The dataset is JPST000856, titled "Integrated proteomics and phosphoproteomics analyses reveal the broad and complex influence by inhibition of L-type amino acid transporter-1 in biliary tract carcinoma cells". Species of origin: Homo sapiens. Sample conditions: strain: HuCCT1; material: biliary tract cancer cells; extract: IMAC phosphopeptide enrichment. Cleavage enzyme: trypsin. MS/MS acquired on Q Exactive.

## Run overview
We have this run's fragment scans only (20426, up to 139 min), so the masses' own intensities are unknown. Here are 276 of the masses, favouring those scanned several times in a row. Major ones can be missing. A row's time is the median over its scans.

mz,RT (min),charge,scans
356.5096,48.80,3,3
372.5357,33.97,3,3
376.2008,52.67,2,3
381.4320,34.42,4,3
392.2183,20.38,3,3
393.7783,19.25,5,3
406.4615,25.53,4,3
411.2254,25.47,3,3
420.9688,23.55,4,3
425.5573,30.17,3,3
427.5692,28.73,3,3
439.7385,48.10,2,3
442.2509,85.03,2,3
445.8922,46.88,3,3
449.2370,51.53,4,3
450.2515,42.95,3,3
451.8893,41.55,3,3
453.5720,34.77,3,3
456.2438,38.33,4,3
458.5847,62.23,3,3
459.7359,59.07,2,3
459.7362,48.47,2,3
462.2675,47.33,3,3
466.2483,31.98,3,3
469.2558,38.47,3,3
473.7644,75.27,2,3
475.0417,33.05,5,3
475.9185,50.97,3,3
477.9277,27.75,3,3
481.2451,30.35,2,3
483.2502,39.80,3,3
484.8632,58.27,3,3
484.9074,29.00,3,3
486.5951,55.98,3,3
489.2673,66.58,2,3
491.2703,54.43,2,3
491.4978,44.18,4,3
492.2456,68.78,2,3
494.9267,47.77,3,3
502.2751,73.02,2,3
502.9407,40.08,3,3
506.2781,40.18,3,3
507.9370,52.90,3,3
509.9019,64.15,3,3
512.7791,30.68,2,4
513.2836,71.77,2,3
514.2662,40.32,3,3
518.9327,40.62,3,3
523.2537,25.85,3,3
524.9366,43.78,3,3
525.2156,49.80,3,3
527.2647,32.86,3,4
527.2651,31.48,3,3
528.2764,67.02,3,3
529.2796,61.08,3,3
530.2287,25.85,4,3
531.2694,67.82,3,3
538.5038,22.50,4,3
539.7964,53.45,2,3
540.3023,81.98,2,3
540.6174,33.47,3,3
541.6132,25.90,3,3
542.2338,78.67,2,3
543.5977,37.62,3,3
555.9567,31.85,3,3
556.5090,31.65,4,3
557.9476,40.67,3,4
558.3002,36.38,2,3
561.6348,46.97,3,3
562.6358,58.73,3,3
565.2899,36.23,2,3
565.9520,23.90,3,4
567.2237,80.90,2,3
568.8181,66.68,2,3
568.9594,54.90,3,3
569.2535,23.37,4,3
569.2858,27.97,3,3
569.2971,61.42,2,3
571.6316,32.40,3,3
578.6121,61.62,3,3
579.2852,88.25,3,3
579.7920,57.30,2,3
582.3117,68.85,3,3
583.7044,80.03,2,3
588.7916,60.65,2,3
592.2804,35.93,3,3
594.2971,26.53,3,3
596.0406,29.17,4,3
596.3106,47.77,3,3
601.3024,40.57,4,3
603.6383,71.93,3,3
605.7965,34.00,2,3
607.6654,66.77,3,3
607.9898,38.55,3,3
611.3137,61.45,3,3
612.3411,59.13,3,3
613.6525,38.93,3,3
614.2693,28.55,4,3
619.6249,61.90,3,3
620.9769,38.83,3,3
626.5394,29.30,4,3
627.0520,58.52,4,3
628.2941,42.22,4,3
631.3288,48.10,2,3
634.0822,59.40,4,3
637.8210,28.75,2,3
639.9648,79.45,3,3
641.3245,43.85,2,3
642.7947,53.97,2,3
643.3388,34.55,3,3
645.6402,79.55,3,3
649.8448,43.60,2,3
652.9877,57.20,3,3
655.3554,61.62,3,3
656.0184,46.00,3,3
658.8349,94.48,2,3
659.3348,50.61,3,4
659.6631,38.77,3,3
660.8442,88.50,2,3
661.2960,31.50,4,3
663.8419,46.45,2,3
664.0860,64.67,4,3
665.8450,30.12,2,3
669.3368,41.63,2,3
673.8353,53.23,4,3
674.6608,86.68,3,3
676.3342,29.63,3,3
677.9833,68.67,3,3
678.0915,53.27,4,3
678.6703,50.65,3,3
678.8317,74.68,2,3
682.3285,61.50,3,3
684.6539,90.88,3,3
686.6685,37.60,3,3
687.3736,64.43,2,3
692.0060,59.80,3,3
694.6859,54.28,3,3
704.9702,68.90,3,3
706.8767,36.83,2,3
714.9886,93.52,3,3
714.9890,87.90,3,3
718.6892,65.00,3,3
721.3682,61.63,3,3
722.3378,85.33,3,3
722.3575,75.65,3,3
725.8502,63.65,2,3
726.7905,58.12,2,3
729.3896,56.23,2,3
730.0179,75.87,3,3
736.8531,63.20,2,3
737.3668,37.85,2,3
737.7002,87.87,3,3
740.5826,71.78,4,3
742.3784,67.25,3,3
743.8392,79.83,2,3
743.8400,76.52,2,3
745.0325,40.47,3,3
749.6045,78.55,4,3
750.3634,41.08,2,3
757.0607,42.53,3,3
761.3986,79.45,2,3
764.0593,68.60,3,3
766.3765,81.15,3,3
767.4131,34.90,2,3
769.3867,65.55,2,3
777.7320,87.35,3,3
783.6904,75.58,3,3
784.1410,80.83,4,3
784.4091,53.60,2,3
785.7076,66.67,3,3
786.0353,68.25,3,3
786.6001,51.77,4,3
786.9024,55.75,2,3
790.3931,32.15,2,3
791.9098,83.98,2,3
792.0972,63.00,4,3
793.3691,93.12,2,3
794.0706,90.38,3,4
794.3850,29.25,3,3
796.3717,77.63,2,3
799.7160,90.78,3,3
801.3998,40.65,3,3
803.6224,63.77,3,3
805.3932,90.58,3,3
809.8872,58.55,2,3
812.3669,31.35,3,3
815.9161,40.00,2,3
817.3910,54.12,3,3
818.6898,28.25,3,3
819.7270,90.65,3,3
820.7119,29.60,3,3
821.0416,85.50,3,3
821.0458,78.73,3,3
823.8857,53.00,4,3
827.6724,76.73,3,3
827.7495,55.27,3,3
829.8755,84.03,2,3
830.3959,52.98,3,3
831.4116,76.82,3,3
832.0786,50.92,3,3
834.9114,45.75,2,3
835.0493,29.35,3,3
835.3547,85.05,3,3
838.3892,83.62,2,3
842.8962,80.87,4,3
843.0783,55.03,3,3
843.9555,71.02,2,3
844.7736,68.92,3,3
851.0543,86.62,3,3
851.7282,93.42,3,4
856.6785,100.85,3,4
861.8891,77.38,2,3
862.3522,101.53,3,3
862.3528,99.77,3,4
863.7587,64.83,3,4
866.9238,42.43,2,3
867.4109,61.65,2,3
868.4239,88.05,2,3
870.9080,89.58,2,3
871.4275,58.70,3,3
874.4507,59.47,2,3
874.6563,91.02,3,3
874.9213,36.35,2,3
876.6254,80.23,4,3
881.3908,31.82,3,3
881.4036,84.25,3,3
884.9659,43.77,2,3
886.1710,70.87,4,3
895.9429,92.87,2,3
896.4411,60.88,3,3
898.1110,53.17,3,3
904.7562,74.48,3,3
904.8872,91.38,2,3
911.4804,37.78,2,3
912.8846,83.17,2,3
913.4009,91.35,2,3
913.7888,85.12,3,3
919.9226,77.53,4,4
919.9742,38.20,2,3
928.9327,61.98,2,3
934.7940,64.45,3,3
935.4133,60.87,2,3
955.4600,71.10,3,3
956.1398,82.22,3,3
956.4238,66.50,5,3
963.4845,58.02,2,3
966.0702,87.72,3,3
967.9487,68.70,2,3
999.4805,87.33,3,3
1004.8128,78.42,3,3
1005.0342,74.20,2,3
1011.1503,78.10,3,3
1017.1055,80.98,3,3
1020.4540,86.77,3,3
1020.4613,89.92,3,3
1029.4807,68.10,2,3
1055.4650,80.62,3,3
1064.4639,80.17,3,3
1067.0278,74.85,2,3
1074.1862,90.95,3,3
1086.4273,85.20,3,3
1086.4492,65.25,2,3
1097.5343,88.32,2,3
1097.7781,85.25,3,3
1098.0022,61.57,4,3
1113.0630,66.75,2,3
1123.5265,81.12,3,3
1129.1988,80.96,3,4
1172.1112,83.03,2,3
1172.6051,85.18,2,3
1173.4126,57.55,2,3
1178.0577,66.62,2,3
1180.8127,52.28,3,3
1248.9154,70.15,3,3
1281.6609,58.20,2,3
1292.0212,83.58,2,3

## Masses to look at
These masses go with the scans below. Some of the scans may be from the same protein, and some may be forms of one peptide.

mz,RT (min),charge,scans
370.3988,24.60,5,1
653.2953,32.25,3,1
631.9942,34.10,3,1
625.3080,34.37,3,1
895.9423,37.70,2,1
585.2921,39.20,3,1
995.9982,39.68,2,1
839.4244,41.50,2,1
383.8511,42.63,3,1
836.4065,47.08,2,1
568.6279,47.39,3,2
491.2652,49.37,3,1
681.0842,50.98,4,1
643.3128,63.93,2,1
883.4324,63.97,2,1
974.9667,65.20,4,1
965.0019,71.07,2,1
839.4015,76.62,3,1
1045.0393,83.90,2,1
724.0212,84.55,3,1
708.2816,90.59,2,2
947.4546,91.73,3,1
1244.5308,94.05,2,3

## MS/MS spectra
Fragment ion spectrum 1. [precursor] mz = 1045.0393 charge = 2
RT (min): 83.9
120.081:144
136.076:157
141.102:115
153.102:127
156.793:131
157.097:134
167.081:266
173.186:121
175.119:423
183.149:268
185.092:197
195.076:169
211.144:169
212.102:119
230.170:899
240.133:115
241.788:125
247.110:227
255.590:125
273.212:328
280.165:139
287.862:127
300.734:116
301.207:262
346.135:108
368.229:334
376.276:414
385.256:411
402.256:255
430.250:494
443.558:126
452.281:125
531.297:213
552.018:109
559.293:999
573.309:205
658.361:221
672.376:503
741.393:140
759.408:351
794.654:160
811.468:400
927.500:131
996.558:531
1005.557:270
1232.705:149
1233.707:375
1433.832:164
Rank 1: [TMT6plex]-AEELSPAALS[Phospho]PSLEPIR
Assignment confidence: 99%
Source protein: Rho guanine nucleotide exchange factor 5 (ARHGEF5, Q12774)
Fragment assignments:
120.081:144 none
136.076:157 none
141.102:115 none
153.102:127 none
156.793:131 none
157.097:134 internal SP-28
167.081:266 internal SP-18
173.186:121 none
175.119:423 y1
183.149:268 internal PI-28
185.092:197 internal SP
195.076:169 none
211.144:169 internal PI
212.102:119 none
230.170:899 cleaved tag
240.133:115 internal PAA
241.788:125 none
247.110:227 none
255.590:125 none
273.212:328 a1
280.165:139 none
287.862:127 none
300.734:116 none
301.207:262 b1
346.135:108 none
368.229:334 y3-17
376.276:414 none
385.256:411 y3
402.256:255 a2
430.250:494 b2
443.558:126 none
452.281:125 none
531.297:213 a3
552.018:109 none
559.293:999 b3
573.309:205 none
658.361:221 none
672.376:503 b4
741.393:140 b5-18
759.408:351 b5
794.654:160 none
811.468:400 y7
927.500:131 b7
996.558:531 none
1005.557:270 none
1232.705:149 y12-98
1233.707:375 none
1433.832:164 none

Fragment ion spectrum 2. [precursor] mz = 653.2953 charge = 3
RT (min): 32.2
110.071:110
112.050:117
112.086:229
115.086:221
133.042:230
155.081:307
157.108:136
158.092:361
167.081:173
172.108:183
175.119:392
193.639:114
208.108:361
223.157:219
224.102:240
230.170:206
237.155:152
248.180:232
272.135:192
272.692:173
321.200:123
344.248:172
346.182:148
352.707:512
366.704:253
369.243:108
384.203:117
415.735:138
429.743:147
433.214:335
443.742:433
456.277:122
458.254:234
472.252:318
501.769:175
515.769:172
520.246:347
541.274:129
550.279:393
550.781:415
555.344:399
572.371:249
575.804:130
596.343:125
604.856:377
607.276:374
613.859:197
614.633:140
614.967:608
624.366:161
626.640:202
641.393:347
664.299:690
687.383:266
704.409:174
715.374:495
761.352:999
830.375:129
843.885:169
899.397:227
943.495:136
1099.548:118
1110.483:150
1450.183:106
Rank 1: [TMT6plex]-RSVC[Carbamidomethyl]PGGSS[Phospho]PGSSSGGGR
Assignment confidence: 99%
Source protein: Ankyrin repeat domain-containing protein SOWAHC (SOWAHC, Q53LP3)
Fragment assignments:
110.071:110 none
112.050:117 none
112.086:229 immonium R-17
115.086:221 none
133.042:230 immonium C(cam)
155.081:307 internal PG
157.108:136 y1-18
158.092:361 y1-17
167.081:173 none
172.108:183 none
175.119:392 y1
193.639:114 b1(2+)
208.108:361 y5-18(2+)
223.157:219 none
224.102:240 none
230.170:206 cleaved tag
237.155:152 b2(2+)
248.180:232 none
272.135:192 y3-17
272.692:173 none
321.200:123 none
344.248:172 none
346.182:148 y4
352.707:512 none
366.704:253 b4(2+)
369.243:108 none
384.203:117 none
415.735:138 none
429.743:147 none
433.214:335 y5
443.742:433 b6(2+)
456.277:122 b2-17
458.254:234 none
472.252:318 b7(2+)
501.769:175 none
515.769:172 b8(2+)
520.246:347 y6
541.274:129 none
550.279:393 b9-98(2+)
550.781:415 b9-98(2+)+i
555.344:399 b3-17
572.371:249 b3
575.804:130 none
596.343:125 none
604.856:377 none
607.276:374 y7
613.859:197 none
614.633:140 none
614.967:608 none
624.366:161 none
626.640:202 none
641.393:347 none
664.299:690 y8
687.383:266 none
704.409:174 none
715.374:495 b4-17
761.352:999 y9
830.375:129 y10-98
843.885:169 none
899.397:227 none
943.495:136 b7
1099.548:118 b9-98
1110.483:150 none
1450.183:106 none

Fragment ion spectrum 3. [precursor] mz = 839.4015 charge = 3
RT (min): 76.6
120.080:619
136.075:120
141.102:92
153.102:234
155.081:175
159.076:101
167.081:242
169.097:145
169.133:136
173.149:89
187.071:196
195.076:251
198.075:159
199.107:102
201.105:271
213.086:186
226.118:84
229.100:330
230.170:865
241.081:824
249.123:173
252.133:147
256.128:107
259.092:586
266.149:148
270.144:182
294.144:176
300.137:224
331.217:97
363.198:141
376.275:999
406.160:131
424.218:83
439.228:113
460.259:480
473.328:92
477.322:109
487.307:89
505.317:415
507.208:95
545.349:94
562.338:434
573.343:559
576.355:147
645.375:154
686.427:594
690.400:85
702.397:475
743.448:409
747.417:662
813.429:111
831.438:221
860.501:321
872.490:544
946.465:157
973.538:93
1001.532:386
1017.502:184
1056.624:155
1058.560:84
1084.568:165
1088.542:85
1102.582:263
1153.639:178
Rank 1: [TMT6plex]-TELLGEETPMAADEGS[Phospho]AEK[TMT6plex]
Assignment confidence: 99%
Source protein: Histone-lysine N-methyltransferase EHMT1 (EHMT1, Q9H9B1)
Fragment assignments:
120.080:619 none
136.075:120 none
141.102:92 none
153.102:234 none
155.081:175 none
159.076:101 none
167.081:242 none
169.097:145 none
169.133:136 none
173.149:89 none
187.071:196 none
195.076:251 none
198.075:159 none
199.107:102 none
201.105:271 none
213.086:186 none
226.118:84 none
229.100:330 none
230.170:865 cleaved tag
241.081:824 none
249.123:173 none
252.133:147 none
256.128:107 none
259.092:586 none
266.149:148 none
270.144:182 none
294.144:176 none
300.137:224 internal PMA
331.217:97 b1
363.198:141 none
376.275:999 y1
406.160:131 none
424.218:83 none
439.228:113 none
460.259:480 b2
473.328:92 none
477.322:109 none
487.307:89 y2-18
505.317:415 y2
507.208:95 none
545.349:94 a3
562.338:434 none
573.343:559 b3
576.355:147 y3
645.375:154 y4-98
686.427:594 b4
690.400:85 none
702.397:475 y5-98
743.448:409 b5
747.417:662 none
813.429:111 none
831.438:221 y6-98
860.501:321 none
872.490:544 b6
946.465:157 y7-98
973.538:93 a7
1001.532:386 b7
1017.502:184 y8-98
1056.624:155 none
1058.560:84 none
1084.568:165 b8-18
1088.542:85 y9-98
1102.582:263 b8
1153.639:178 none

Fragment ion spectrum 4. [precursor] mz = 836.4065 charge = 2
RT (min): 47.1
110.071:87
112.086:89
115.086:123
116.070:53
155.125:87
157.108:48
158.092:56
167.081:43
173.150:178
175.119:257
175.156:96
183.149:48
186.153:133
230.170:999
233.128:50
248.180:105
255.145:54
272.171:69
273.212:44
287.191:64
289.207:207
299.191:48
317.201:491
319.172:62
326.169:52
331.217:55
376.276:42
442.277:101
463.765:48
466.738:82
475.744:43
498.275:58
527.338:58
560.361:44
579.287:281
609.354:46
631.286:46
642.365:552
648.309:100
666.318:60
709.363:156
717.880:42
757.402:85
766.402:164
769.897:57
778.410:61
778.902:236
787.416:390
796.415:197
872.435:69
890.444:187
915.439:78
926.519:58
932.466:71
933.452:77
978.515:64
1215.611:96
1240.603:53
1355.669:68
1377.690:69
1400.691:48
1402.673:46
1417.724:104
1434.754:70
Rank 1: [TMT6plex]-SPLDQRS[Phospho]PYGSR
Assignment confidence: 99%
Source protein: Chromodomain-helicase-DNA-binding protein 1 (CHD1, O14646)
Fragment assignments:
110.071:87 none
112.086:89 immonium R-17
115.086:123 none
116.070:53 none
155.125:87 none
157.108:48 y1-18
158.092:56 y1-17
167.081:43 none
173.150:178 none
175.119:257 y1
175.156:96 none
183.149:48 none
186.153:133 none
230.170:999 cleaved tag
233.128:50 none
248.180:105 none
255.145:54 none
272.171:69 none
273.212:44 none
287.191:64 none
289.207:207 a1
299.191:48 none
317.201:491 b1
319.172:62 y3
326.169:52 internal PLD
331.217:55 none
376.276:42 none
442.277:101 none
463.765:48 b6(2+)
466.738:82 y8-98(2+)
475.744:43 none
498.275:58 b7-98(2+)
527.338:58 b3
560.361:44 none
579.287:281 y5
609.354:46 none
631.286:46 none
642.365:552 b4
648.309:100 y6-98
666.318:60 none
709.363:156 none
717.880:42 none
757.402:85 none
766.402:164 none
769.897:57 none
778.410:61 none
778.902:236 none
787.416:390 prec-98(2+)
796.415:197 none
872.435:69 none
890.444:187 none
915.439:78 none
926.519:58 b6
932.466:71 y8-98
933.452:77 none
978.515:64 none
1215.611:96 none
1240.603:53 none
1355.669:68 none
1377.690:69 none
1400.691:48 none
1402.673:46 none
1417.724:104 none
1434.754:70 none

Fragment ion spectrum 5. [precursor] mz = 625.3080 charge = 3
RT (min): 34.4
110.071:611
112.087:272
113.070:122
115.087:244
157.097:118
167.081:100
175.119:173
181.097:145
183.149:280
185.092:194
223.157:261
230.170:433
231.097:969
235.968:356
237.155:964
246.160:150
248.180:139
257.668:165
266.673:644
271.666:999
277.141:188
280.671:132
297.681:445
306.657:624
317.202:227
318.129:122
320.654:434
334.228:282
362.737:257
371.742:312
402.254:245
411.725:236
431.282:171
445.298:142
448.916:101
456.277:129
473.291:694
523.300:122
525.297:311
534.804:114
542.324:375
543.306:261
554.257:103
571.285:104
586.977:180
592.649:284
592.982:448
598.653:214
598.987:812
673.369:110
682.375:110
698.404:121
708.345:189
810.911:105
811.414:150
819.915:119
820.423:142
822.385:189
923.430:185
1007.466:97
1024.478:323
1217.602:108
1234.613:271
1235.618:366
Rank 1: [TMT6plex]-SRS[Phospho]PITTNHRPSPD
Assignment confidence: 99%
Source protein: Transcription factor ETV6 (ETV6, P41212)
Fragment assignments:
110.071:611 immonium H
112.087:272 immonium R-17
113.070:122 none
115.087:244 none
157.097:118 none
167.081:100 none
175.119:173 none
181.097:145 none
183.149:280 none
185.092:194 none
223.157:261 none
230.170:433 cleaved tag
231.097:969 y2
235.968:356 none
237.155:964 b2(2+)
246.160:150 none
248.180:139 none
257.668:165 none
266.673:644 none
271.666:999 b3-98(2+)
277.141:188 y5-18(2+)
280.671:132 none
297.681:445 none
306.657:624 none
317.202:227 b1
318.129:122 y3
320.654:434 b3(2+)
334.228:282 none
362.737:257 none
371.742:312 none
402.254:245 none
411.725:236 none
431.282:171 none
445.298:142 none
448.916:101 none
456.277:129 b2-17
473.291:694 none
523.300:122 none
525.297:311 none
534.804:114 b8-98(2+)
542.324:375 b3-98
543.306:261 none
554.257:103 y5-17
571.285:104 y5
586.977:180 none
592.649:284 prec-98(3+)
592.982:448 prec-98(3+)+i
598.653:214 none
598.987:812 none
673.369:110 none
682.375:110 none
698.404:121 none
708.345:189 y6
810.911:105 none
811.414:150 none
819.915:119 none
820.423:142 none
822.385:189 y7
923.430:185 y8
1007.466:97 none
1024.478:323 y9
1217.602:108 none
1234.613:271 y11
1235.618:366 y11+i

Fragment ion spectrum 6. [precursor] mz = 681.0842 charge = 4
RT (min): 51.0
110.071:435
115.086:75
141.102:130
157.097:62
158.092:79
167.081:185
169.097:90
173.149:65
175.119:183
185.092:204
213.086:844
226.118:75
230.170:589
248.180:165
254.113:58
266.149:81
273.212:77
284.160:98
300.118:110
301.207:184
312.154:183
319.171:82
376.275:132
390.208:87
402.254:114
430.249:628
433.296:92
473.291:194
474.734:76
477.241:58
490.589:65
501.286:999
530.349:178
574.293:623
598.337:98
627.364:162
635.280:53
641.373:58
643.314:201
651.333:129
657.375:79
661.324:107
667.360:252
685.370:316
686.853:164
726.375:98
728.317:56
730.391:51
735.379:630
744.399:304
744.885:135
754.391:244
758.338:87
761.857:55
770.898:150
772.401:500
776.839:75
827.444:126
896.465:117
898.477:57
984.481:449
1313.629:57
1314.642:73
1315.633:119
Rank 1: [TMT6plex]-AEAPSSPDVAPAGK[TMT6plex]EDS[Phospho]PSASGR
Assignment confidence: 99%
Source protein: PHD and RING finger domain-containing protein 1 (PHRF1, Q9P1Y6)
Fragment assignments:
110.071:435 none
115.086:75 none
141.102:130 internal AP-28
157.097:62 internal PS-28
158.092:79 y1-17
167.081:185 internal PS-18
169.097:90 internal AP
173.149:65 none
175.119:183 y1
185.092:204 internal PS
213.086:844 internal PD
226.118:75 internal PAG
230.170:589 cleaved tag
248.180:165 none
254.113:58 none
266.149:81 none
273.212:77 a1
284.160:98 none
300.118:110 internal SPD
301.207:184 b1
312.154:183 internal PDV
319.171:82 y3
376.275:132 none
390.208:87 y4
402.254:114 a2
430.249:628 b2
433.296:92 none
473.291:194 a3
474.734:76 none
477.241:58 y5
490.589:65 none
501.286:999 b3
530.349:178 none
574.293:623 y6
598.337:98 b4
627.364:162 none
635.280:53 none
641.373:58 none
643.314:201 y7-98
651.333:129 y11-98(2+)
657.375:79 a5
661.324:107 none
667.360:252 b5-18
685.370:316 b5
686.853:164 y12-98(2+)
726.375:98 none
728.317:56 none
730.391:51 none
735.379:630 y13-98(2+)
744.399:304 none
744.885:135 none
754.391:244 b6-18
758.338:87 y8-98
761.857:55 none
770.898:150 y14-98(2+)
772.401:500 b6
776.839:75 none
827.444:126 internal PAGK[TMT6plex]ED
896.465:117 none
898.477:57 none
984.481:449 b8
1313.629:57 none
1314.642:73 none
1315.633:119 none

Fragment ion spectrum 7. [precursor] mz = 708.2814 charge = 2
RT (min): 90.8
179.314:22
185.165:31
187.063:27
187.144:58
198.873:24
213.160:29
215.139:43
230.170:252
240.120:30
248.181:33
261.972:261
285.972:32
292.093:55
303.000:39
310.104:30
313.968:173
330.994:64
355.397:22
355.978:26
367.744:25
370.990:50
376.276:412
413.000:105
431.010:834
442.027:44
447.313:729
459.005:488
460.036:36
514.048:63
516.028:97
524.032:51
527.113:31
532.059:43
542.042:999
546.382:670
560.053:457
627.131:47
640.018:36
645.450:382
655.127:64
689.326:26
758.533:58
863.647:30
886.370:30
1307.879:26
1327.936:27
Rank 1: [Acetyl]-MES[Phospho]GAY[Phospho]GAAK[TMT6plex]
Assignment confidence: 90%
Source protein: Synaptogyrin-2 (SYNGR2, O43760)
Fragment assignments:
179.314:22 none
185.165:31 none
187.063:27 none
187.144:58 none
198.873:24 none
213.160:29 none
215.139:43 none
230.170:252 cleaved tag
240.120:30 none
248.181:33 none
261.972:261 none
285.972:32 none
292.093:55 none
303.000:39 none
310.104:30 none
313.968:173 none
330.994:64 none
355.397:22 none
355.978:26 none
367.744:25 none
370.990:50 none
376.276:412 y1
413.000:105 none
431.010:834 none
442.027:44 none
447.313:729 y2
459.005:488 none
460.036:36 none
514.048:63 none
516.028:97 none
524.032:51 none
527.113:31 b4
532.059:43 none
542.042:999 none
546.382:670 none
560.053:457 none
627.131:47 none
640.018:36 none
645.450:382 none
655.127:64 none
689.326:26 none
758.533:58 none
863.647:30 none
886.370:30 none
1307.879:26 none
1327.936:27 none

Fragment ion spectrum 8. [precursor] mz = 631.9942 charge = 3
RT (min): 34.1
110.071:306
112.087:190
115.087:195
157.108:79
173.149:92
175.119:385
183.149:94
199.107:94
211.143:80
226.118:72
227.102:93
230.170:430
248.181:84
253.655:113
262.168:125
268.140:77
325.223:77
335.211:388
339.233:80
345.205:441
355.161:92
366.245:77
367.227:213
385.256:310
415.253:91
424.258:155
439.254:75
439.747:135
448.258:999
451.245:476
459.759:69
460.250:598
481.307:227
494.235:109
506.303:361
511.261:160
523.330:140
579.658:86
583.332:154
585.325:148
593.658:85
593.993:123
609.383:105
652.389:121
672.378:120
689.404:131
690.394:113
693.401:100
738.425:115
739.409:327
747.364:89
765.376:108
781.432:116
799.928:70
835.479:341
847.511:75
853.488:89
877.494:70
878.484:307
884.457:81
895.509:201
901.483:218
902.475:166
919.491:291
Rank 1: [TMT6plex]-HRPS[Phospho]PDPEQRPLR
Assignment confidence: 99%
Source protein: Transcription factor ETV6 (ETV6, P41212)
Fragment assignments:
110.071:306 immonium H
112.087:190 immonium R-17
115.087:195 none
157.108:79 y1-18
173.149:92 none
175.119:385 y1
183.149:94 internal PL-28
199.107:94 internal PE-28
211.143:80 internal PL
226.118:72 none
227.102:93 internal PE
230.170:430 cleaved tag
248.181:84 none
253.655:113 b2-17(2+)
262.168:125 b2(2+)
268.140:77 none
325.223:77 none
335.211:388 y5(2+)
339.233:80 a1
345.205:441 b4-98(2+)
355.161:92 internal PEQ
366.245:77 none
367.227:213 b1
385.256:310 y3
415.253:91 none
424.258:155 none
439.254:75 y7-18(2+)
439.747:135 y7-17(2+)
448.258:999 y7(2+)
451.245:476 b6-98(2+)
459.759:69 none
460.250:598 none
481.307:227 none
494.235:109 none
506.303:361 b2-17
511.261:160 internal PEQR
523.330:140 b2
579.658:86 none
583.332:154 none
585.325:148 none
593.658:85 none
593.993:123 none
609.383:105 none
652.389:121 y5-17
672.378:120 none
689.404:131 b4-98
690.394:113 none
693.401:100 none
738.425:115 none
739.409:327 none
747.364:89 none
765.376:108 none
781.432:116 y6-17
799.928:70 none
835.479:341 none
847.511:75 none
853.488:89 none
877.494:70 y7-18
878.484:307 y7-17
884.457:81 none
895.509:201 y7
901.483:218 b6-98
902.475:166 none
919.491:291 none

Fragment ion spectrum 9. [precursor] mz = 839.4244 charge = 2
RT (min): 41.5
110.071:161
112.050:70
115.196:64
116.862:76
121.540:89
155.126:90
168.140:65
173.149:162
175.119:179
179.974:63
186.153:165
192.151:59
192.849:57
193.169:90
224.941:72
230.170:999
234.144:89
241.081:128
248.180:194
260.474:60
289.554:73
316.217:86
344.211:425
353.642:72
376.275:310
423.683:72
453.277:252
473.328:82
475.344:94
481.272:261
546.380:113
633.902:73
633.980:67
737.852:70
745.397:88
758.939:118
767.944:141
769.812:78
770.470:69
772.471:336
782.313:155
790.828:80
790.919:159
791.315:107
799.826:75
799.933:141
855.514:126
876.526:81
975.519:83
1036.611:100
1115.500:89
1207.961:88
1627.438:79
Rank 1: [TMT6plex]-NHPM[Oxidation]T[Phospho]PEAVK[TMT6plex]
Assignment confidence: 99%
Source protein: Peroxisomal multifunctional enzyme type 2 (HSD17B4, P51659)
Fragment assignments:
110.071:161 immonium H
112.050:70 none
115.196:64 none
116.862:76 none
121.540:89 none
155.126:90 none
168.140:65 none
173.149:162 none
175.119:179 none
179.974:63 none
186.153:165 none
192.151:59 none
192.849:57 none
193.169:90 none
224.941:72 none
230.170:999 cleaved tag
234.144:89 none
241.081:128 none
248.180:194 none
260.474:60 none
289.554:73 none
316.217:86 a1
344.211:425 b1
353.642:72 none
376.275:310 y1
423.683:72 none
453.277:252 a2
473.328:82 none
475.344:94 y2
481.272:261 b2
546.380:113 y3
633.902:73 none
633.980:67 none
737.852:70 none
745.397:88 none
758.939:118 none
767.944:141 none
769.812:78 none
770.470:69 none
772.471:336 y5
782.313:155 none
790.828:80 none
790.919:159 none
791.315:107 none
799.826:75 none
799.933:141 none
855.514:126 y6-98
876.526:81 none
975.519:83 none
1036.611:100 none
1115.500:89 none
1207.961:88 none
1627.438:79 none

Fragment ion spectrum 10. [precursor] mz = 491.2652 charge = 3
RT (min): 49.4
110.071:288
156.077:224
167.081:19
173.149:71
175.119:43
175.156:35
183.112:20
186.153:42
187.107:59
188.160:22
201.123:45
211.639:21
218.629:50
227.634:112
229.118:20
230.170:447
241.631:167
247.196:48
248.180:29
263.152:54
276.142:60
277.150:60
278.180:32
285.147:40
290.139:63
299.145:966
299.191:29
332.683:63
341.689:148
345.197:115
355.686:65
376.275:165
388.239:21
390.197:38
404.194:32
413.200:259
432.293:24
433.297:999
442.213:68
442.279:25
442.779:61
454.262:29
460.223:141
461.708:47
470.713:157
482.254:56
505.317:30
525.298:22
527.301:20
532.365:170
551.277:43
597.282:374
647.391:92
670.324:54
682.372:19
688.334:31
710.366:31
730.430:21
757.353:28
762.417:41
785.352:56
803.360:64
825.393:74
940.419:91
Rank 1: [TMT6plex]-HN[Deamidated]DLDDVGK[TMT6plex]
Assignment confidence: 95%
Source protein: Alanine--tRNA ligase, cytoplasmic (AARS1, P49588)
Fragment assignments:
110.071:288 immonium H
156.077:224 none
167.081:19 none
173.149:71 none
175.119:43 none
175.156:35 none
183.112:20 none
186.153:42 none
187.107:59 none
188.160:22 none
201.123:45 internal DL-28
211.639:21 none
218.629:50 none
227.634:112 none
229.118:20 internal DL
230.170:447 cleaved tag
241.631:167 b2(2+)
247.196:48 none
248.180:29 none
263.152:54 none
276.142:60 none
277.150:60 none
278.180:32 none
285.147:40 none
290.139:63 b3-18(2+)
299.145:966 b3(2+)
299.191:29 none
332.683:63 none
341.689:148 none
345.197:115 none
355.686:65 b4(2+)
376.275:165 y1
388.239:21 none
390.197:38 none
404.194:32 b5-18(2+)
413.200:259 b5(2+)
432.293:24 none
433.297:999 y2
442.213:68 none
442.279:25 none
442.779:61 none
454.262:29 a2
460.223:141 none
461.708:47 b6-18(2+)
470.713:157 b6(2+)
482.254:56 b2
505.317:30 none
525.298:22 none
527.301:20 none
532.365:170 y3
551.277:43 none
597.282:374 b3
647.391:92 y4
670.324:54 none
682.372:19 a4
688.334:31 none
710.366:31 b4
730.430:21 none
757.353:28 none
762.417:41 y5
785.352:56 none
803.360:64 none
825.393:74 b5
940.419:91 b6

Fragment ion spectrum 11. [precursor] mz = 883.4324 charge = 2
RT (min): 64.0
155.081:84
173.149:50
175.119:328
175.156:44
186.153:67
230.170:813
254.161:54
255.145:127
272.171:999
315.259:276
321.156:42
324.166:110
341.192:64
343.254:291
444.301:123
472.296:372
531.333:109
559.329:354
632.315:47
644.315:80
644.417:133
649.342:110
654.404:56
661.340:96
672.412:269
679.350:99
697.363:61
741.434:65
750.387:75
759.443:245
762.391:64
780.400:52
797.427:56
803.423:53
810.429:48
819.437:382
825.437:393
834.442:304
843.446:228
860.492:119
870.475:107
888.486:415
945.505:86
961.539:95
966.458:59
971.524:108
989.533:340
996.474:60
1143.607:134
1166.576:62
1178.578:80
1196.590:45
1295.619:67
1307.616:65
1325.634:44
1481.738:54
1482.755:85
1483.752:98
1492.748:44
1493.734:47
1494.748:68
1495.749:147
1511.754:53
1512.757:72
Rank 1: [TMT6plex]-LESLSETPGPSS[Phospho]PR
Assignment confidence: 98%
Source protein: Rho guanine nucleotide exchange factor 5 (ARHGEF5, Q12774)
Fragment assignments:
155.081:84 internal PG
173.149:50 none
175.119:328 y1
175.156:44 none
186.153:67 none
230.170:813 cleaved tag
254.161:54 y2-18
255.145:127 y2-17
272.171:999 y2
315.259:276 a1
321.156:42 none
324.166:110 none
341.192:64 y3-98
343.254:291 b1
444.301:123 a2
472.296:372 b2
531.333:109 a3
559.329:354 b3
632.315:47 none
644.315:80 none
644.417:133 a4
649.342:110 none
654.404:56 b4-18
661.340:96 none
672.412:269 b4
679.350:99 y7-98
697.363:61 none
741.434:65 b5-18
750.387:75 none
759.443:245 b5
762.391:64 none
780.400:52 y8-98
797.427:56 none
803.423:53 none
810.429:48 none
819.437:382 none
825.437:393 none
834.442:304 prec-98(2+)
843.446:228 none
860.492:119 a6
870.475:107 b6-18
888.486:415 b6
945.505:86 none
961.539:95 a7
966.458:59 none
971.524:108 b7-18
989.533:340 b7
996.474:60 y10-98
1143.607:134 b9
1166.576:62 none
1178.578:80 none
1196.590:45 y12-98
1295.619:67 none
1307.616:65 none
1325.634:44 y13-98
1481.738:54 none
1482.755:85 none
1483.752:98 none
1492.748:44 none
1493.734:47 none
1494.748:68 none
1495.749:147 none
1511.754:53 none
1512.757:72 none

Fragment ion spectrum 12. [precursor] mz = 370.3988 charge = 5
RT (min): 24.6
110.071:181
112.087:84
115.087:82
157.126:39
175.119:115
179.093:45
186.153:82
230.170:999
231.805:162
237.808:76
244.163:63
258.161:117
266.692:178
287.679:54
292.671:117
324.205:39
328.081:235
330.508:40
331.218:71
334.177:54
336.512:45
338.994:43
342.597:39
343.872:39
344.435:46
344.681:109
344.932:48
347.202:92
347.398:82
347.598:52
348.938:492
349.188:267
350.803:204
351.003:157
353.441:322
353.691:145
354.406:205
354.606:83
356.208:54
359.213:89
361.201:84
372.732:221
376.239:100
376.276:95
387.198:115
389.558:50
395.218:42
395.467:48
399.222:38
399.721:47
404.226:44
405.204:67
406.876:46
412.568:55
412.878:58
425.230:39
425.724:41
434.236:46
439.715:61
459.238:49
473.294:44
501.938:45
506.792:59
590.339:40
Rank 1: [TMT6plex]-ERS[Phospho]HERPDRK[TMT6plex]
Assignment confidence: 99%
Source protein: PHD and RING finger domain-containing protein 1 (PHRF1, Q9P1Y6)
Fragment assignments:
110.071:181 immonium H
112.087:84 immonium R-17
115.087:82 none
157.126:39 none
175.119:115 none
179.093:45 none
186.153:82 none
230.170:999 cleaved tag
231.805:162 none
237.808:76 none
244.163:63 none
258.161:117 b2(2+)
266.692:178 y2(2+)
287.679:54 none
292.671:117 b3-98(2+)
324.205:39 y3(2+)
328.081:235 none
330.508:40 none
331.218:71 a1
334.177:54 none
336.512:45 none
338.994:43 none
342.597:39 none
343.872:39 y6(3+)
344.435:46 none
344.681:109 none
344.932:48 none
347.202:92 none
347.398:82 none
347.598:52 none
348.938:492 none
349.188:267 none
350.803:204 prec-98(5+)
351.003:157 prec-98(5+)+i
353.441:322 none
353.691:145 none
354.406:205 none
354.606:83 none
356.208:54 none
359.213:89 b1
361.201:84 b4-98(2+)
372.732:221 y4(2+)
376.239:100 none
376.276:95 y1
387.198:115 none
389.558:50 y7(3+)
395.218:42 none
395.467:48 none
399.222:38 none
399.721:47 none
404.226:44 none
405.204:67 none
406.876:46 none
412.568:55 none
412.878:58 none
425.230:39 none
425.724:41 b5-98(2+)
434.236:46 none
439.715:61 none
459.238:49 none
473.294:44 none
501.938:45 none
506.792:59 y6-17(2+)
590.339:40 none

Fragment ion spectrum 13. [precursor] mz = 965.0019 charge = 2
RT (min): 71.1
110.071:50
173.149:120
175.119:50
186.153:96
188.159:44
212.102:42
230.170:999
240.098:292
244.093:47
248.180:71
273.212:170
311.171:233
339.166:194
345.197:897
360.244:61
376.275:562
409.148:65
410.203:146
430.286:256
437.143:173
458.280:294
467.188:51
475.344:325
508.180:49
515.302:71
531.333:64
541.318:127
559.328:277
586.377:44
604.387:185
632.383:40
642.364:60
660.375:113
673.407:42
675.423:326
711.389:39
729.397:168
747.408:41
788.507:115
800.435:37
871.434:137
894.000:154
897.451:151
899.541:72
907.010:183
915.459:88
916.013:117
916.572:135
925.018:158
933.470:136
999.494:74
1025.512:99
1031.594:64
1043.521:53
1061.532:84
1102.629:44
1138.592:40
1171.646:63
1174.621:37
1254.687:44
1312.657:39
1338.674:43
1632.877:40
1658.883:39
Rank 1: [TMT6plex]-DITTS[Phospho]ADQIAEVK[TMT6plex]
Assignment confidence: 98%
Source protein: Protein phosphatase Slingshot homolog 2 (SSH2, Q76I76)
Fragment assignments:
110.071:50 none
173.149:120 none
175.119:50 none
186.153:96 none
188.159:44 none
212.102:42 none
230.170:999 cleaved tag
240.098:292 none
244.093:47 internal DQ
248.180:71 none
273.212:170 none
311.171:233 none
339.166:194 none
345.197:897 b1
360.244:61 none
376.275:562 y1
409.148:65 none
410.203:146 none
430.286:256 a2
437.143:173 none
458.280:294 b2
467.188:51 none
475.344:325 y2
508.180:49 none
515.302:71 none
531.333:64 a3
541.318:127 b3-18
559.328:277 b3
586.377:44 y3-18
604.387:185 y3
632.383:40 a4
642.364:60 b4-18
660.375:113 b4
673.407:42 none
675.423:326 y4
711.389:39 none
729.397:168 b5-98
747.408:41 none
788.507:115 y5
800.435:37 b6-98
871.434:137 none
894.000:154 none
897.451:151 none
899.541:72 y6-17
907.010:183 none
915.459:88 b7-98
916.013:117 prec-98(2+)
916.572:135 y6
925.018:158 none
933.470:136 none
999.494:74 none
1025.512:99 none
1031.594:64 y7
1043.521:53 b8-98
1061.532:84 none
1102.629:44 y8
1138.592:40 none
1171.646:63 y9-98
1174.621:37 none
1254.687:44 none
1312.657:39 none
1338.674:43 none
1632.877:40 none
1658.883:39 none

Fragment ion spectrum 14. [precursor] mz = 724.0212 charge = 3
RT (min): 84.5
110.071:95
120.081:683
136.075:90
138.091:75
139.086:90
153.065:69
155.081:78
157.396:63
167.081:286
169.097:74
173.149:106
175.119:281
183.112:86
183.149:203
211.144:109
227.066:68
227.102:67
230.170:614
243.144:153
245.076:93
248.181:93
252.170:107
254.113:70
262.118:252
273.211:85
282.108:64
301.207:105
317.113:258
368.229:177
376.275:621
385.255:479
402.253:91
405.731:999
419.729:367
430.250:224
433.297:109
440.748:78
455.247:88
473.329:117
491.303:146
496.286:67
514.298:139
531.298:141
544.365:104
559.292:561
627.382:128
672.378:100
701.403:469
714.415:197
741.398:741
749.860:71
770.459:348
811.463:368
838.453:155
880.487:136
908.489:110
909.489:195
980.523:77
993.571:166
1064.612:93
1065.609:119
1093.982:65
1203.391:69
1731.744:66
Rank 1: [TMT6plex]-AEELS[Phospho]PAALS[Phospho]PSLEPIR with an M+1 precursor
Assignment confidence: 99%
Source protein: Rho guanine nucleotide exchange factor 5 (ARHGEF5, Q12774)
Fragment assignments:
110.071:95 none
120.081:683 none
136.075:90 none
138.091:75 none
139.086:90 none
153.065:69 none
155.081:78 none
157.396:63 none
167.081:286 none
169.097:74 none
173.149:106 none
175.119:281 y1
183.112:86 none
183.149:203 none
211.144:109 none
227.066:68 none
227.102:67 none
230.170:614 cleaved tag
243.144:153 none
245.076:93 none
248.181:93 none
252.170:107 none
254.113:70 none
262.118:252 none
273.211:85 a1
282.108:64 none
301.207:105 b1
317.113:258 none
368.229:177 y3-17
376.275:621 none
385.255:479 y3
402.253:91 a2
405.731:999 none
419.729:367 none
430.250:224 b2
433.297:109 none
440.748:78 y8-98(2+)
455.247:88 none
473.329:117 none
491.303:146 none
496.286:67 y4-18
514.298:139 y4
531.298:141 a3
544.365:104 none
559.292:561 b3
627.382:128 y5
672.378:100 b4
701.403:469 none
714.415:197 y6
741.398:741 b5-98
749.860:71 none
770.459:348 none
811.463:368 y7
838.453:155 b6-98
880.487:136 y8-98
908.489:110 none
909.489:195 b7-98
980.523:77 b8-98
993.571:166 y9-98
1064.612:93 y10-98
1065.609:119 y10-98+i
1093.982:65 none
1203.391:69 none
1731.744:66 none

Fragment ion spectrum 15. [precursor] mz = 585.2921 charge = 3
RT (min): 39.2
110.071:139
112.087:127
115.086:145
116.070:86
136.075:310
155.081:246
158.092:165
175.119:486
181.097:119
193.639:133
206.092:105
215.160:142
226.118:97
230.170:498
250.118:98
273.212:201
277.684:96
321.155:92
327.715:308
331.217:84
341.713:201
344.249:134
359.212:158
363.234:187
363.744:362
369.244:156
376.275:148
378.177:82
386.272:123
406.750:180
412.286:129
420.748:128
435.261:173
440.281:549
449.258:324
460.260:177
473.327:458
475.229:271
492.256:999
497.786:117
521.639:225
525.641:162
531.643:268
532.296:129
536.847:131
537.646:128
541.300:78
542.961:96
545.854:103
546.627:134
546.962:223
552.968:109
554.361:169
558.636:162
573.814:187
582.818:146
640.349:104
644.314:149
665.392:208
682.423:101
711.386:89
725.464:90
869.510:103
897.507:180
Rank 1: [TMT6plex]-RAPQASGPST[Phospho]PGYR
Assignment confidence: 80%
Other possibilities: [TMT6plex]-RAPQASGPS[Phospho]TPGYR (15%)
The doubt is over which residue is modified.
Source protein: Zinc finger protein ZXDC (ZXDC, Q2QGD7)
Fragment assignments for the first candidate:
110.071:139 none
112.087:127 immonium R-17
115.086:145 none
116.070:86 none
136.075:310 immonium Y
155.081:246 internal GP
158.092:165 y1-17
175.119:486 y1
181.097:119 none
193.639:133 b1(2+)
206.092:105 none
215.160:142 none
226.118:97 internal PQ
230.170:498 cleaved tag
250.118:98 none
273.212:201 none
277.684:96 b3(2+)
321.155:92 y2-17
327.715:308 none
331.217:84 none
341.713:201 b4(2+)
344.249:134 none
359.212:158 none
363.234:187 none
363.744:362 none
369.244:156 none
376.275:148 none
378.177:82 y3-17
386.272:123 b1
406.750:180 none
412.286:129 none
420.748:128 b6(2+)
435.261:173 none
440.281:549 b2-17
449.258:324 b7(2+)
460.260:177 none
473.327:458 none
475.229:271 y4-17
492.256:999 y4
497.786:117 b8(2+)
521.639:225 none
525.641:162 none
531.643:268 none
532.296:129 b9-18(2+)
536.847:131 none
537.646:128 none
541.300:78 b9(2+)
542.961:96 none
545.854:103 none
546.627:134 none
546.962:223 none
552.968:109 none
554.361:169 b3
558.636:162 none
573.814:187 none
582.818:146 b10-98(2+)
640.349:104 none
644.314:149 none
665.392:208 b4-17
682.423:101 b4
711.386:89 none
725.464:90 none
869.510:103 a7
897.507:180 b7

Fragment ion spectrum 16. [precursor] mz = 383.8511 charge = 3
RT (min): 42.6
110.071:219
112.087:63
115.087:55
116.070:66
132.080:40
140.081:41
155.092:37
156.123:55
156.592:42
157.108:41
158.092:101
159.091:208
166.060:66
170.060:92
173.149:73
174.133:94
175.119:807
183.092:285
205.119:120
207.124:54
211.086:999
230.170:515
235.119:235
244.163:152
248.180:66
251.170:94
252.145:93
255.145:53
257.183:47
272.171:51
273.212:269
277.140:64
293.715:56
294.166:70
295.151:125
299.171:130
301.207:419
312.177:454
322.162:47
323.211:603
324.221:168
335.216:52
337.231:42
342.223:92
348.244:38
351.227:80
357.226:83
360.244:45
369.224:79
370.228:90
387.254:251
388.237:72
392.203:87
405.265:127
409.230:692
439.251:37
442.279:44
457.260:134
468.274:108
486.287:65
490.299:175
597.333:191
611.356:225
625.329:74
Rank 1: [TMT6plex]-ASS[Phospho]WPHR
Assignment confidence: 90%
Other possibilities: [TMT6plex]-AS[Phospho]SWPHR (5%)
The doubt is over which residue is modified.
Source protein: Rho guanine nucleotide exchange factor 5 (ARHGEF5, Q12774)
Fragment assignments for the first candidate:
110.071:219 immonium H
112.087:63 immonium R-17
115.087:55 none
116.070:66 none
132.080:40 none
140.081:41 none
155.092:37 none
156.123:55 none
156.592:42 y2(2+)
157.108:41 y1-18
158.092:101 y1-17
159.091:208 immonium W
166.060:66 none
170.060:92 none
173.149:73 none
174.133:94 none
175.119:807 y1
183.092:285 none
205.119:120 y3(2+)
207.124:54 none
211.086:999 none
230.170:515 cleaved tag
235.119:235 none
244.163:152 none
248.180:66 none
251.170:94 none
252.145:93 none
255.145:53 none
257.183:47 none
272.171:51 none
273.212:269 a1
277.140:64 none
293.715:56 none
294.166:70 y2-18
295.151:125 y2-17
299.171:130 none
301.207:419 b1
312.177:454 y2
322.162:47 none
323.211:603 none
324.221:168 none
335.216:52 none
337.231:42 none
342.223:92 none
348.244:38 none
351.227:80 none
357.226:83 none
360.244:45 a2
369.224:79 none
370.228:90 b2-18
387.254:251 none
388.237:72 b2
392.203:87 y3-17
405.265:127 none
409.230:692 y3
439.251:37 none
442.279:44 none
457.260:134 b3-98
468.274:108 none
486.287:65 none
490.299:175 none
597.333:191 none
611.356:225 none
625.329:74 none

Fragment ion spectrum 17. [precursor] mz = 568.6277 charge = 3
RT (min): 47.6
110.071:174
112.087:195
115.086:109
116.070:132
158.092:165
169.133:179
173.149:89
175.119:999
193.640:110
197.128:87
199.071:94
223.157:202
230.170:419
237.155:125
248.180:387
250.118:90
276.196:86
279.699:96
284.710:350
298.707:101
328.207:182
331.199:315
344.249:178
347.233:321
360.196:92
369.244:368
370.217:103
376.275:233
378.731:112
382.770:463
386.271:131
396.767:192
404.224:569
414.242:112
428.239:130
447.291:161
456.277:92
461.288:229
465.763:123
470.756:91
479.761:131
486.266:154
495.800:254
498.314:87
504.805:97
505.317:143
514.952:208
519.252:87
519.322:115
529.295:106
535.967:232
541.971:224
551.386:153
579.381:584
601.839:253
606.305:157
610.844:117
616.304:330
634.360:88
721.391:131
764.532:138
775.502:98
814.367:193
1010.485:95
Rank 1: [TMT6plex]-RPLPVES[Phospho]PDTQR
Assignment confidence: 99%
Source protein: Krueppel-like factor 3 (KLF3, P57682)
Fragment assignments:
110.071:174 none
112.087:195 immonium R-17
115.086:109 none
116.070:132 none
158.092:165 y1-17
169.133:179 none
173.149:89 none
175.119:999 y1
193.640:110 b1(2+)
197.128:87 none
199.071:94 none
223.157:202 none
230.170:419 cleaved tag
237.155:125 none
248.180:387 none
250.118:90 none
276.196:86 none
279.699:96 none
284.710:350 none
298.707:101 b3(2+)
328.207:182 none
331.199:315 none
344.249:178 none
347.233:321 b4(2+)
360.196:92 none
369.244:368 none
370.217:103 none
376.275:233 none
378.731:112 none
382.770:463 none
386.271:131 b1
396.767:192 b5(2+)
404.224:569 y3
414.242:112 none
428.239:130 none
447.291:161 none
456.277:92 none
461.288:229 b6(2+)
465.763:123 none
470.756:91 none
479.761:131 none
486.266:154 none
495.800:254 b7-98(2+)
498.314:87 none
504.805:97 none
505.317:143 none
514.952:208 none
519.252:87 y4
519.322:115 none
529.295:106 none
535.967:232 prec-98(3+)
541.971:224 none
551.386:153 none
579.381:584 b3-17
601.839:253 b9-98(2+)
606.305:157 none
610.844:117 none
616.304:330 y5
634.360:88 none
721.391:131 none
764.532:138 none
775.502:98 b5-17
814.367:193 y7-98
1010.485:95 y9-98

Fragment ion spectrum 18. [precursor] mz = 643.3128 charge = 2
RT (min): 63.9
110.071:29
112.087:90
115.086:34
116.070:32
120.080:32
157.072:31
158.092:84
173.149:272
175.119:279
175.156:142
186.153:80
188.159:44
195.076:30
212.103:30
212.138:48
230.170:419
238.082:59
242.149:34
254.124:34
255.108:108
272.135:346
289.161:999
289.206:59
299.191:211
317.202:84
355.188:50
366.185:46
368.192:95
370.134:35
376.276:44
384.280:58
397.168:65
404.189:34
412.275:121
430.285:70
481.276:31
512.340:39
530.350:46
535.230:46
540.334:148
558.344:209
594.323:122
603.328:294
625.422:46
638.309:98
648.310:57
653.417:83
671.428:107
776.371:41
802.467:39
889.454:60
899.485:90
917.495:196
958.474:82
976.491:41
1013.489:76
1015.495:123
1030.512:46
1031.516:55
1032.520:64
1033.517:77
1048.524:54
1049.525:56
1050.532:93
Rank 1: [TMT6plex]-S[Phospho]LQLMDNR
Assignment confidence: 99%
Source protein: Dedicator of cytokinesis protein 5 (DOCK5, Q9H7D0)
Fragment assignments:
110.071:29 none
112.087:90 immonium R-17
115.086:34 none
116.070:32 none
120.080:32 none
157.072:31 none
158.092:84 y1-17
173.149:272 none
175.119:279 y1
175.156:142 none
186.153:80 none
188.159:44 none
195.076:30 none
212.103:30 none
212.138:48 none
230.170:419 cleaved tag
238.082:59 none
242.149:34 none
254.124:34 none
255.108:108 none
272.135:346 y2-17
289.161:999 y2
289.206:59 none
299.191:211 none
317.202:84 none
355.188:50 none
366.185:46 none
368.192:95 none
370.134:35 none
376.276:44 none
384.280:58 none
397.168:65 b1
404.189:34 y3
412.275:121 b2-98
430.285:70 none
481.276:31 none
512.340:39 none
530.350:46 none
535.230:46 y4
540.334:148 b3-98
558.344:209 none
594.323:122 prec-98(2+)
603.328:294 none
625.422:46 none
638.309:98 b3
648.310:57 y5
653.417:83 b4-98
671.428:107 none
776.371:41 y6
802.467:39 none
889.454:60 y7
899.485:90 b6-98
917.495:196 none
958.474:82 none
976.491:41 none
1013.489:76 none
1015.495:123 none
1030.512:46 none
1031.516:55 none
1032.520:64 none
1033.517:77 none
1048.524:54 none
1049.525:56 none
1050.532:93 none

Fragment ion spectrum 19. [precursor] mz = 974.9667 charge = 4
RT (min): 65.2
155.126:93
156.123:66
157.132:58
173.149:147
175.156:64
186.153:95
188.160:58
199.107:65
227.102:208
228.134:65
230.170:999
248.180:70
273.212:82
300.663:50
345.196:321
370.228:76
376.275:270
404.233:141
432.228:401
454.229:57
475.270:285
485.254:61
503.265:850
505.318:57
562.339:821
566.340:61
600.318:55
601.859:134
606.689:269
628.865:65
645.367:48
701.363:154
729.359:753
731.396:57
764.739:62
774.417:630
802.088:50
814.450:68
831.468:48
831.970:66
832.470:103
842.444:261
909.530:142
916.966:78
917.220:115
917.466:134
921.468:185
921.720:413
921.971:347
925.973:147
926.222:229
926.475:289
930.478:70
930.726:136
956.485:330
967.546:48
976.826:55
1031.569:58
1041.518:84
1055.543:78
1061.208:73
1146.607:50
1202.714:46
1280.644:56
Rank 1: [TMT6plex]-DSAPELNVS[Phospho]S[Phospho]SETEEDK[TMT6plex]EEAK[TMT6plex]PDGEK[TMT6plex]
Assignment confidence: 35%
Other possibilities: [TMT6plex]-DSAPELNVS[Phospho]SS[Phospho]ETEEDK[TMT6plex]EEAK[TMT6plex]PDGEK[TMT6plex] (25%); [TMT6plex]-DSAPELNVSS[Phospho]S[Phospho]ETEEDK[TMT6plex]EEAK[TMT6plex]PDGEK[TMT6plex] (25%)
The doubt is over which residue is modified.
Source protein: Ubiquitin carboxyl-terminal hydrolase 48 (USP48, Q86UV5)
Fragment assignments for the first candidate:
155.126:93 none
156.123:66 none
157.132:58 none
173.149:147 none
175.156:64 none
186.153:95 none
188.160:58 none
199.107:65 internal PE-28
227.102:208 internal PE
228.134:65 internal LN
230.170:999 cleaved tag
248.180:70 none
273.212:82 none
300.663:50 none
345.196:321 b1
370.228:76 none
376.275:270 y1
404.233:141 a2
432.228:401 b2
454.229:57 internal PELN
475.270:285 a3
485.254:61 b3-18
503.265:850 b3
505.318:57 y2
562.339:821 y3
566.340:61 y6(2+)
600.318:55 b4
601.859:134 y7(2+)
606.689:269 y10(3+)
628.865:65 none
645.367:48 none
701.363:154 a5
729.359:753 b5
731.396:57 none
764.739:62 y14(3+)
774.417:630 y5
802.088:50 none
814.450:68 a6
831.468:48 none
831.970:66 none
832.470:103 none
842.444:261 b6
909.530:142 y10(2+)
916.966:78 none
917.220:115 none
917.466:134 none
921.468:185 none
921.720:413 none
921.971:347 none
925.973:147 none
926.222:229 none
926.475:289 none
930.478:70 none
930.726:136 none
956.485:330 b7
967.546:48 none
976.826:55 none
1031.569:58 y12(2+)
1041.518:84 none
1055.543:78 none
1061.208:73 none
1146.607:50 y14(2+)
1202.714:46 y7
1280.644:56 none

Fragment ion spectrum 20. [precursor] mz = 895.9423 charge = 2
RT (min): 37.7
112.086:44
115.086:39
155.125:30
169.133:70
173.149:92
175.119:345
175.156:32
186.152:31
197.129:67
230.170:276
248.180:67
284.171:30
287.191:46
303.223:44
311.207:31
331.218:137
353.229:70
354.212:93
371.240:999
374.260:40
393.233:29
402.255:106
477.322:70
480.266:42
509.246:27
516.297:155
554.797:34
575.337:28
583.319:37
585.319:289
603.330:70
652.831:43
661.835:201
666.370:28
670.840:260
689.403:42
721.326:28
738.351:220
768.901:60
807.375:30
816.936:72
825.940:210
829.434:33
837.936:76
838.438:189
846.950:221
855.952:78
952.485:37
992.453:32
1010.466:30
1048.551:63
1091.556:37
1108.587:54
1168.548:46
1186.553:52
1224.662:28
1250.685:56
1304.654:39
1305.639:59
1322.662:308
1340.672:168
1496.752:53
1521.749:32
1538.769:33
Rank 1: [TMT6plex]-TANS[Phospho]PGSGARPDPVR
Assignment confidence: 98%
Source protein: Probable ATP-dependent RNA helicase DDX10 (DDX10, Q13206)
Fragment assignments:
112.086:44 immonium R-17
115.086:39 none
155.125:30 none
169.133:70 internal PV-28
173.149:92 none
175.119:345 y1
175.156:32 none
186.152:31 none
197.129:67 internal PV
230.170:276 cleaved tag
248.180:67 none
284.171:30 none
287.191:46 none
303.223:44 a1
311.207:31 none
331.218:137 b1
353.229:70 y3-18
354.212:93 y3-17
371.240:999 y3
374.260:40 a2
393.233:29 none
402.255:106 b2
477.322:70 none
480.266:42 none
509.246:27 none
516.297:155 b3
554.797:34 y11(2+)
575.337:28 none
583.319:37 y5
585.319:289 b4-98
603.330:70 none
652.831:43 none
661.835:201 b12-98(2+)
666.370:28 none
670.840:260 none
689.403:42 none
721.326:28 none
738.351:220 none
768.901:60 none
807.375:30 none
816.936:72 none
825.940:210 none
829.434:33 none
837.936:76 none
838.438:189 none
846.950:221 prec-98(2+)
855.952:78 none
952.485:37 none
992.453:32 none
1010.466:30 none
1048.551:63 none
1091.556:37 y11-17
1108.587:54 y11
1168.548:46 none
1186.553:52 none
1224.662:28 none
1250.685:56 none
1304.654:39 none
1305.639:59 none
1322.662:308 b12-98
1340.672:168 none
1496.752:53 none
1521.749:32 none
1538.769:33 none

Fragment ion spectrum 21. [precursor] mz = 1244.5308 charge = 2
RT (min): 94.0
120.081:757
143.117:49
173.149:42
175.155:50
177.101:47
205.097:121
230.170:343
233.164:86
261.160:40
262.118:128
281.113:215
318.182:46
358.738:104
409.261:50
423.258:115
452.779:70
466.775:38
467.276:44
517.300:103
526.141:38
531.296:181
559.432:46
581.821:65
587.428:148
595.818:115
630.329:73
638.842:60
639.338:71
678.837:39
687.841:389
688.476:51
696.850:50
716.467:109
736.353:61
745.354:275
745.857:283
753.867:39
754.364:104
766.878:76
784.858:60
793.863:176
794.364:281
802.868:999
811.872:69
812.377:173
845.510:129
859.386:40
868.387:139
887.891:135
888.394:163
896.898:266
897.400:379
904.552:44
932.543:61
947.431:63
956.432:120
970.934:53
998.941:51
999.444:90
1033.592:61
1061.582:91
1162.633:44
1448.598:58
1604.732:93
Rank 1: [TMT6plex]-K[TMT6plex]EESEES[Phospho]DDDMGFGLFD
Assignment confidence: 99%
Source protein: Large ribosomal subunit protein P2 (RPLP2, P05387) (or a close relative)
Fragment assignments:
120.081:757 immonium F
143.117:49 none
173.149:42 none
175.155:50 none
177.101:47 internal GF-28
205.097:121 internal GF
230.170:343 cleaved tag
233.164:86 internal LF-28
261.160:40 internal LF
262.118:128 internal GFG
281.113:215 y2
318.182:46 internal FGL
358.738:104 none
409.261:50 none
423.258:115 none
452.779:70 none
466.775:38 none
467.276:44 none
517.300:103 none
526.141:38 none
531.296:181 none
559.432:46 a1
581.821:65 none
587.428:148 b1
595.818:115 none
630.329:73 none
638.842:60 none
639.338:71 none
678.837:39 none
687.841:389 b8-98(2+)
688.476:51 a2
696.850:50 none
716.467:109 b2
736.353:61 none
745.354:275 b9-98(2+)
745.857:283 b9-98(2+)+i
753.867:39 none
754.364:104 none
766.878:76 none
784.858:60 none
793.863:176 none
794.364:281 none
802.868:999 b10-98(2+)
811.872:69 none
812.377:173 none
845.510:129 b3
859.386:40 none
868.387:139 b11-98(2+)
887.891:135 none
888.394:163 none
896.898:266 b12-98(2+)
897.400:379 b12-98(2+)+i
904.552:44 a4
932.543:61 b4
947.431:63 none
956.432:120 none
970.934:53 none
998.941:51 b14-98(2+)
999.444:90 b14-98(2+)+i
1033.592:61 a5
1061.582:91 b5
1162.633:44 none
1448.598:58 none
1604.732:93 b10-98

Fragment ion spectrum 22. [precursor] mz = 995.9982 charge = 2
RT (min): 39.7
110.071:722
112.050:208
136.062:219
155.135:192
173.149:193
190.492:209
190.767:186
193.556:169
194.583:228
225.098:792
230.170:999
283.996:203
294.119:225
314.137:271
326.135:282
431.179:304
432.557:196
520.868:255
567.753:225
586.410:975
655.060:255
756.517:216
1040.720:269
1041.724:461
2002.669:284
Rank 1: [Acetyl]-EGPAEWGPEAALGPEAVLR
Assignment confidence: 40%
Source protein: Ankyrin repeat domain-containing protein SOWAHC (SOWAHC, Q53LP3), if the peptide is right
Fragment assignments:
110.071:722 none
112.050:208 none
136.062:219 none
155.135:192 none
173.149:193 none
190.492:209 none
190.767:186 none
193.556:169 none
194.583:228 none
225.098:792 none
230.170:999 none
283.996:203 none
294.119:225 none
314.137:271 none
326.135:282 b3
431.179:304 none
432.557:196 none
520.868:255 none
567.753:225 none
586.410:975 none
655.060:255 none
756.517:216 none
1040.720:269 none
1041.724:461 none
2002.669:284 none

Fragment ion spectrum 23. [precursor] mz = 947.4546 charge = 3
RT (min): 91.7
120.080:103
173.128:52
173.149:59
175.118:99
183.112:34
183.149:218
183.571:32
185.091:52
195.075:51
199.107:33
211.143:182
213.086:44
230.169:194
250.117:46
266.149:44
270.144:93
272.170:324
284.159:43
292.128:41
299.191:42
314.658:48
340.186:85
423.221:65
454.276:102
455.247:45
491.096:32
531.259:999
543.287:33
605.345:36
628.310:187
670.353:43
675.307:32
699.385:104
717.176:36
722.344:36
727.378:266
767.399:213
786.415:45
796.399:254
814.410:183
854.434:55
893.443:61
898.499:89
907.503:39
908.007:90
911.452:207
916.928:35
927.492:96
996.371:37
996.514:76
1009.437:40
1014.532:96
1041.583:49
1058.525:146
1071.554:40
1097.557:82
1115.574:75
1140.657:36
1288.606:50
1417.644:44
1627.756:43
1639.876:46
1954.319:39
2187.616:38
Rank 1: [TMT6plex]-EGDPVSLSTPLETEFGSPSELS[Phospho]PR
Assignment confidence: 95%
Source protein: Telomerase Cajal body protein 1 (WRAP53, Q9BUR4)
Fragment assignments:
120.080:103 immonium F
173.128:52 none
173.149:59 none
175.118:99 y1
183.112:34 none
183.149:218 internal PL-28
183.571:32 none
185.091:52 internal SP
195.075:51 none
199.107:33 internal TP
211.143:182 internal PL
213.086:44 internal DP
230.169:194 cleaved tag
250.117:46 none
266.149:44 internal PVS-18
270.144:93 none
272.170:324 y2
284.159:43 internal PVS
292.128:41 internal FGS
299.191:42 none
314.658:48 none
340.186:85 internal PLE
423.221:65 none
454.276:102 y4-98
455.247:45 none
491.096:32 none
531.259:999 b3
543.287:33 none
605.345:36 none
628.310:187 b4
670.353:43 y6-98
675.307:32 none
699.385:104 a5
717.176:36 none
722.344:36 none
727.378:266 b5
767.399:213 y7-98
786.415:45 a6
796.399:254 b6-18
814.410:183 b6
854.434:55 y8-98
893.443:61 none
898.499:89 none
907.503:39 none
908.007:90 none
911.452:207 y9-98
916.928:35 none
927.492:96 b7
996.371:37 none
996.514:76 b8-18
1009.437:40 y9
1014.532:96 b8
1041.583:49 none
1058.525:146 y10-98
1071.554:40 none
1097.557:82 b9-18
1115.574:75 b9
1140.657:36 none
1288.606:50 y12-98
1417.644:44 y13-98
1627.756:43 none
1639.876:46 none
1954.319:39 none
2187.616:38 none

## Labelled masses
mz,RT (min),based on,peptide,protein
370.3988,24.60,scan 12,[TMT6plex]-ERS[Phospho]HERPDRK[TMT6plex],PHRF1
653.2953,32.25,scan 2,[TMT6plex]-RSVC[Carbamidomethyl]PGGSS[Phospho]PGSSSGGGR,SOWAHC
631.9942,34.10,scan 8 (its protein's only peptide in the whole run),[TMT6plex]-HRPS[Phospho]PDPEQRPLR,ETV6 (rests on one peptide)
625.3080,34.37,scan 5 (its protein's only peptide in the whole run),[TMT6plex]-SRS[Phospho]PITTNHRPSPD,ETV6 (rests on one peptide)
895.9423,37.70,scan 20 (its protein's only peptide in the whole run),[TMT6plex]-TANS[Phospho]PGSGARPDPVR,DDX10 (rests on one peptide)
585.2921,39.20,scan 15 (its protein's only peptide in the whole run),[TMT6plex]-RAPQASGPST[Phospho]PGYR (site uncertain),ZXDC (rests on one peptide)
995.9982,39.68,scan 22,[Acetyl]-EGPAEWGPEAALGPEAVLR (only a guess),"SOWAHC, if the peptide is right"
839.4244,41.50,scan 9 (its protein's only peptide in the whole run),[TMT6plex]-NHPM[Oxidation]T[Phospho]PEAVK[TMT6plex],HSD17B4 (rests on one peptide)
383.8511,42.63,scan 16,[TMT6plex]-ASS[Phospho]WPHR (site uncertain),ARHGEF5
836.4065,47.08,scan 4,[TMT6plex]-SPLDQRS[Phospho]PYGSR,CHD1
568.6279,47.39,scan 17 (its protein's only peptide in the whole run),[TMT6plex]-RPLPVES[Phospho]PDTQR,KLF3 (rests on one peptide)
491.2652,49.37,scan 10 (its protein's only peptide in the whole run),[TMT6plex]-HN[Deamidated]DLDDVGK[TMT6plex],AARS1 (rests on one peptide)
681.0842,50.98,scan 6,[TMT6plex]-AEAPSSPDVAPAGK[TMT6plex]EDS[Phospho]PSASGR,PHRF1
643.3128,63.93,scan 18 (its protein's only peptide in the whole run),[TMT6plex]-S[Phospho]LQLMDNR,DOCK5 (rests on one peptide)
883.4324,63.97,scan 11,[TMT6plex]-LESLSETPGPSS[Phospho]PR,ARHGEF5
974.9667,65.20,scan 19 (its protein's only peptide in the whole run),[TMT6plex]-DSAPELNVS[Phospho]S[Phospho]SETEEDK[TMT6plex]EEAK[TMT6plex]PDGEK[TMT6plex] (site uncertain),USP48 (rests on one peptide)
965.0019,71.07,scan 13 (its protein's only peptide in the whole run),[TMT6plex]-DITTS[Phospho]ADQIAEVK[TMT6plex],SSH2 (rests on one peptide)
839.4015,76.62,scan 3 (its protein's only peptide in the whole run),[TMT6plex]-TELLGEETPMAADEGS[Phospho]AEK[TMT6plex],EHMT1 (rests on one peptide)
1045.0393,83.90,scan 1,[TMT6plex]-AEELSPAALS[Phospho]PSLEPIR,ARHGEF5
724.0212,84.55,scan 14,[TMT6plex]-AEELS[Phospho]PAALS[Phospho]PSLEPIR with an M+1 precursor,ARHGEF5
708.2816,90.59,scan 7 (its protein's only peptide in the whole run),[Acetyl]-MES[Phospho]GAY[Phospho]GAAK[TMT6plex],SYNGR2 (rests on one peptide)
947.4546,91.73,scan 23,[TMT6plex]-EGDPVSLSTPLETEFGSPSELS[Phospho]PR,WRAP53
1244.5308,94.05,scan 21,[TMT6plex]-K[TMT6plex]EESEES[Phospho]DDDMGFGLFD,RPLP2 (or a close relative)

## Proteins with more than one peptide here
- Scans 1, 11, 14 and 16: 3 peptides of Rho guanine nucleotide exchange factor 5 (ARHGEF5, Q12774). These scans cover residues 441-457, 1002-1008 and 1115-1128 of its 1597 residues.
- Scans 5 and 8: 2 peptides of Transcription factor ETV6 (ETV6, P41212). These scans cover residues 182-202 of its 452 residues.
- Scans 6 and 12: 2 peptides of PHD and RING finger domain-containing protein 1 (PHRF1, Q9P1Y6). These scans cover residues 1140-1149 and 1355-1377 of its 1649 residues.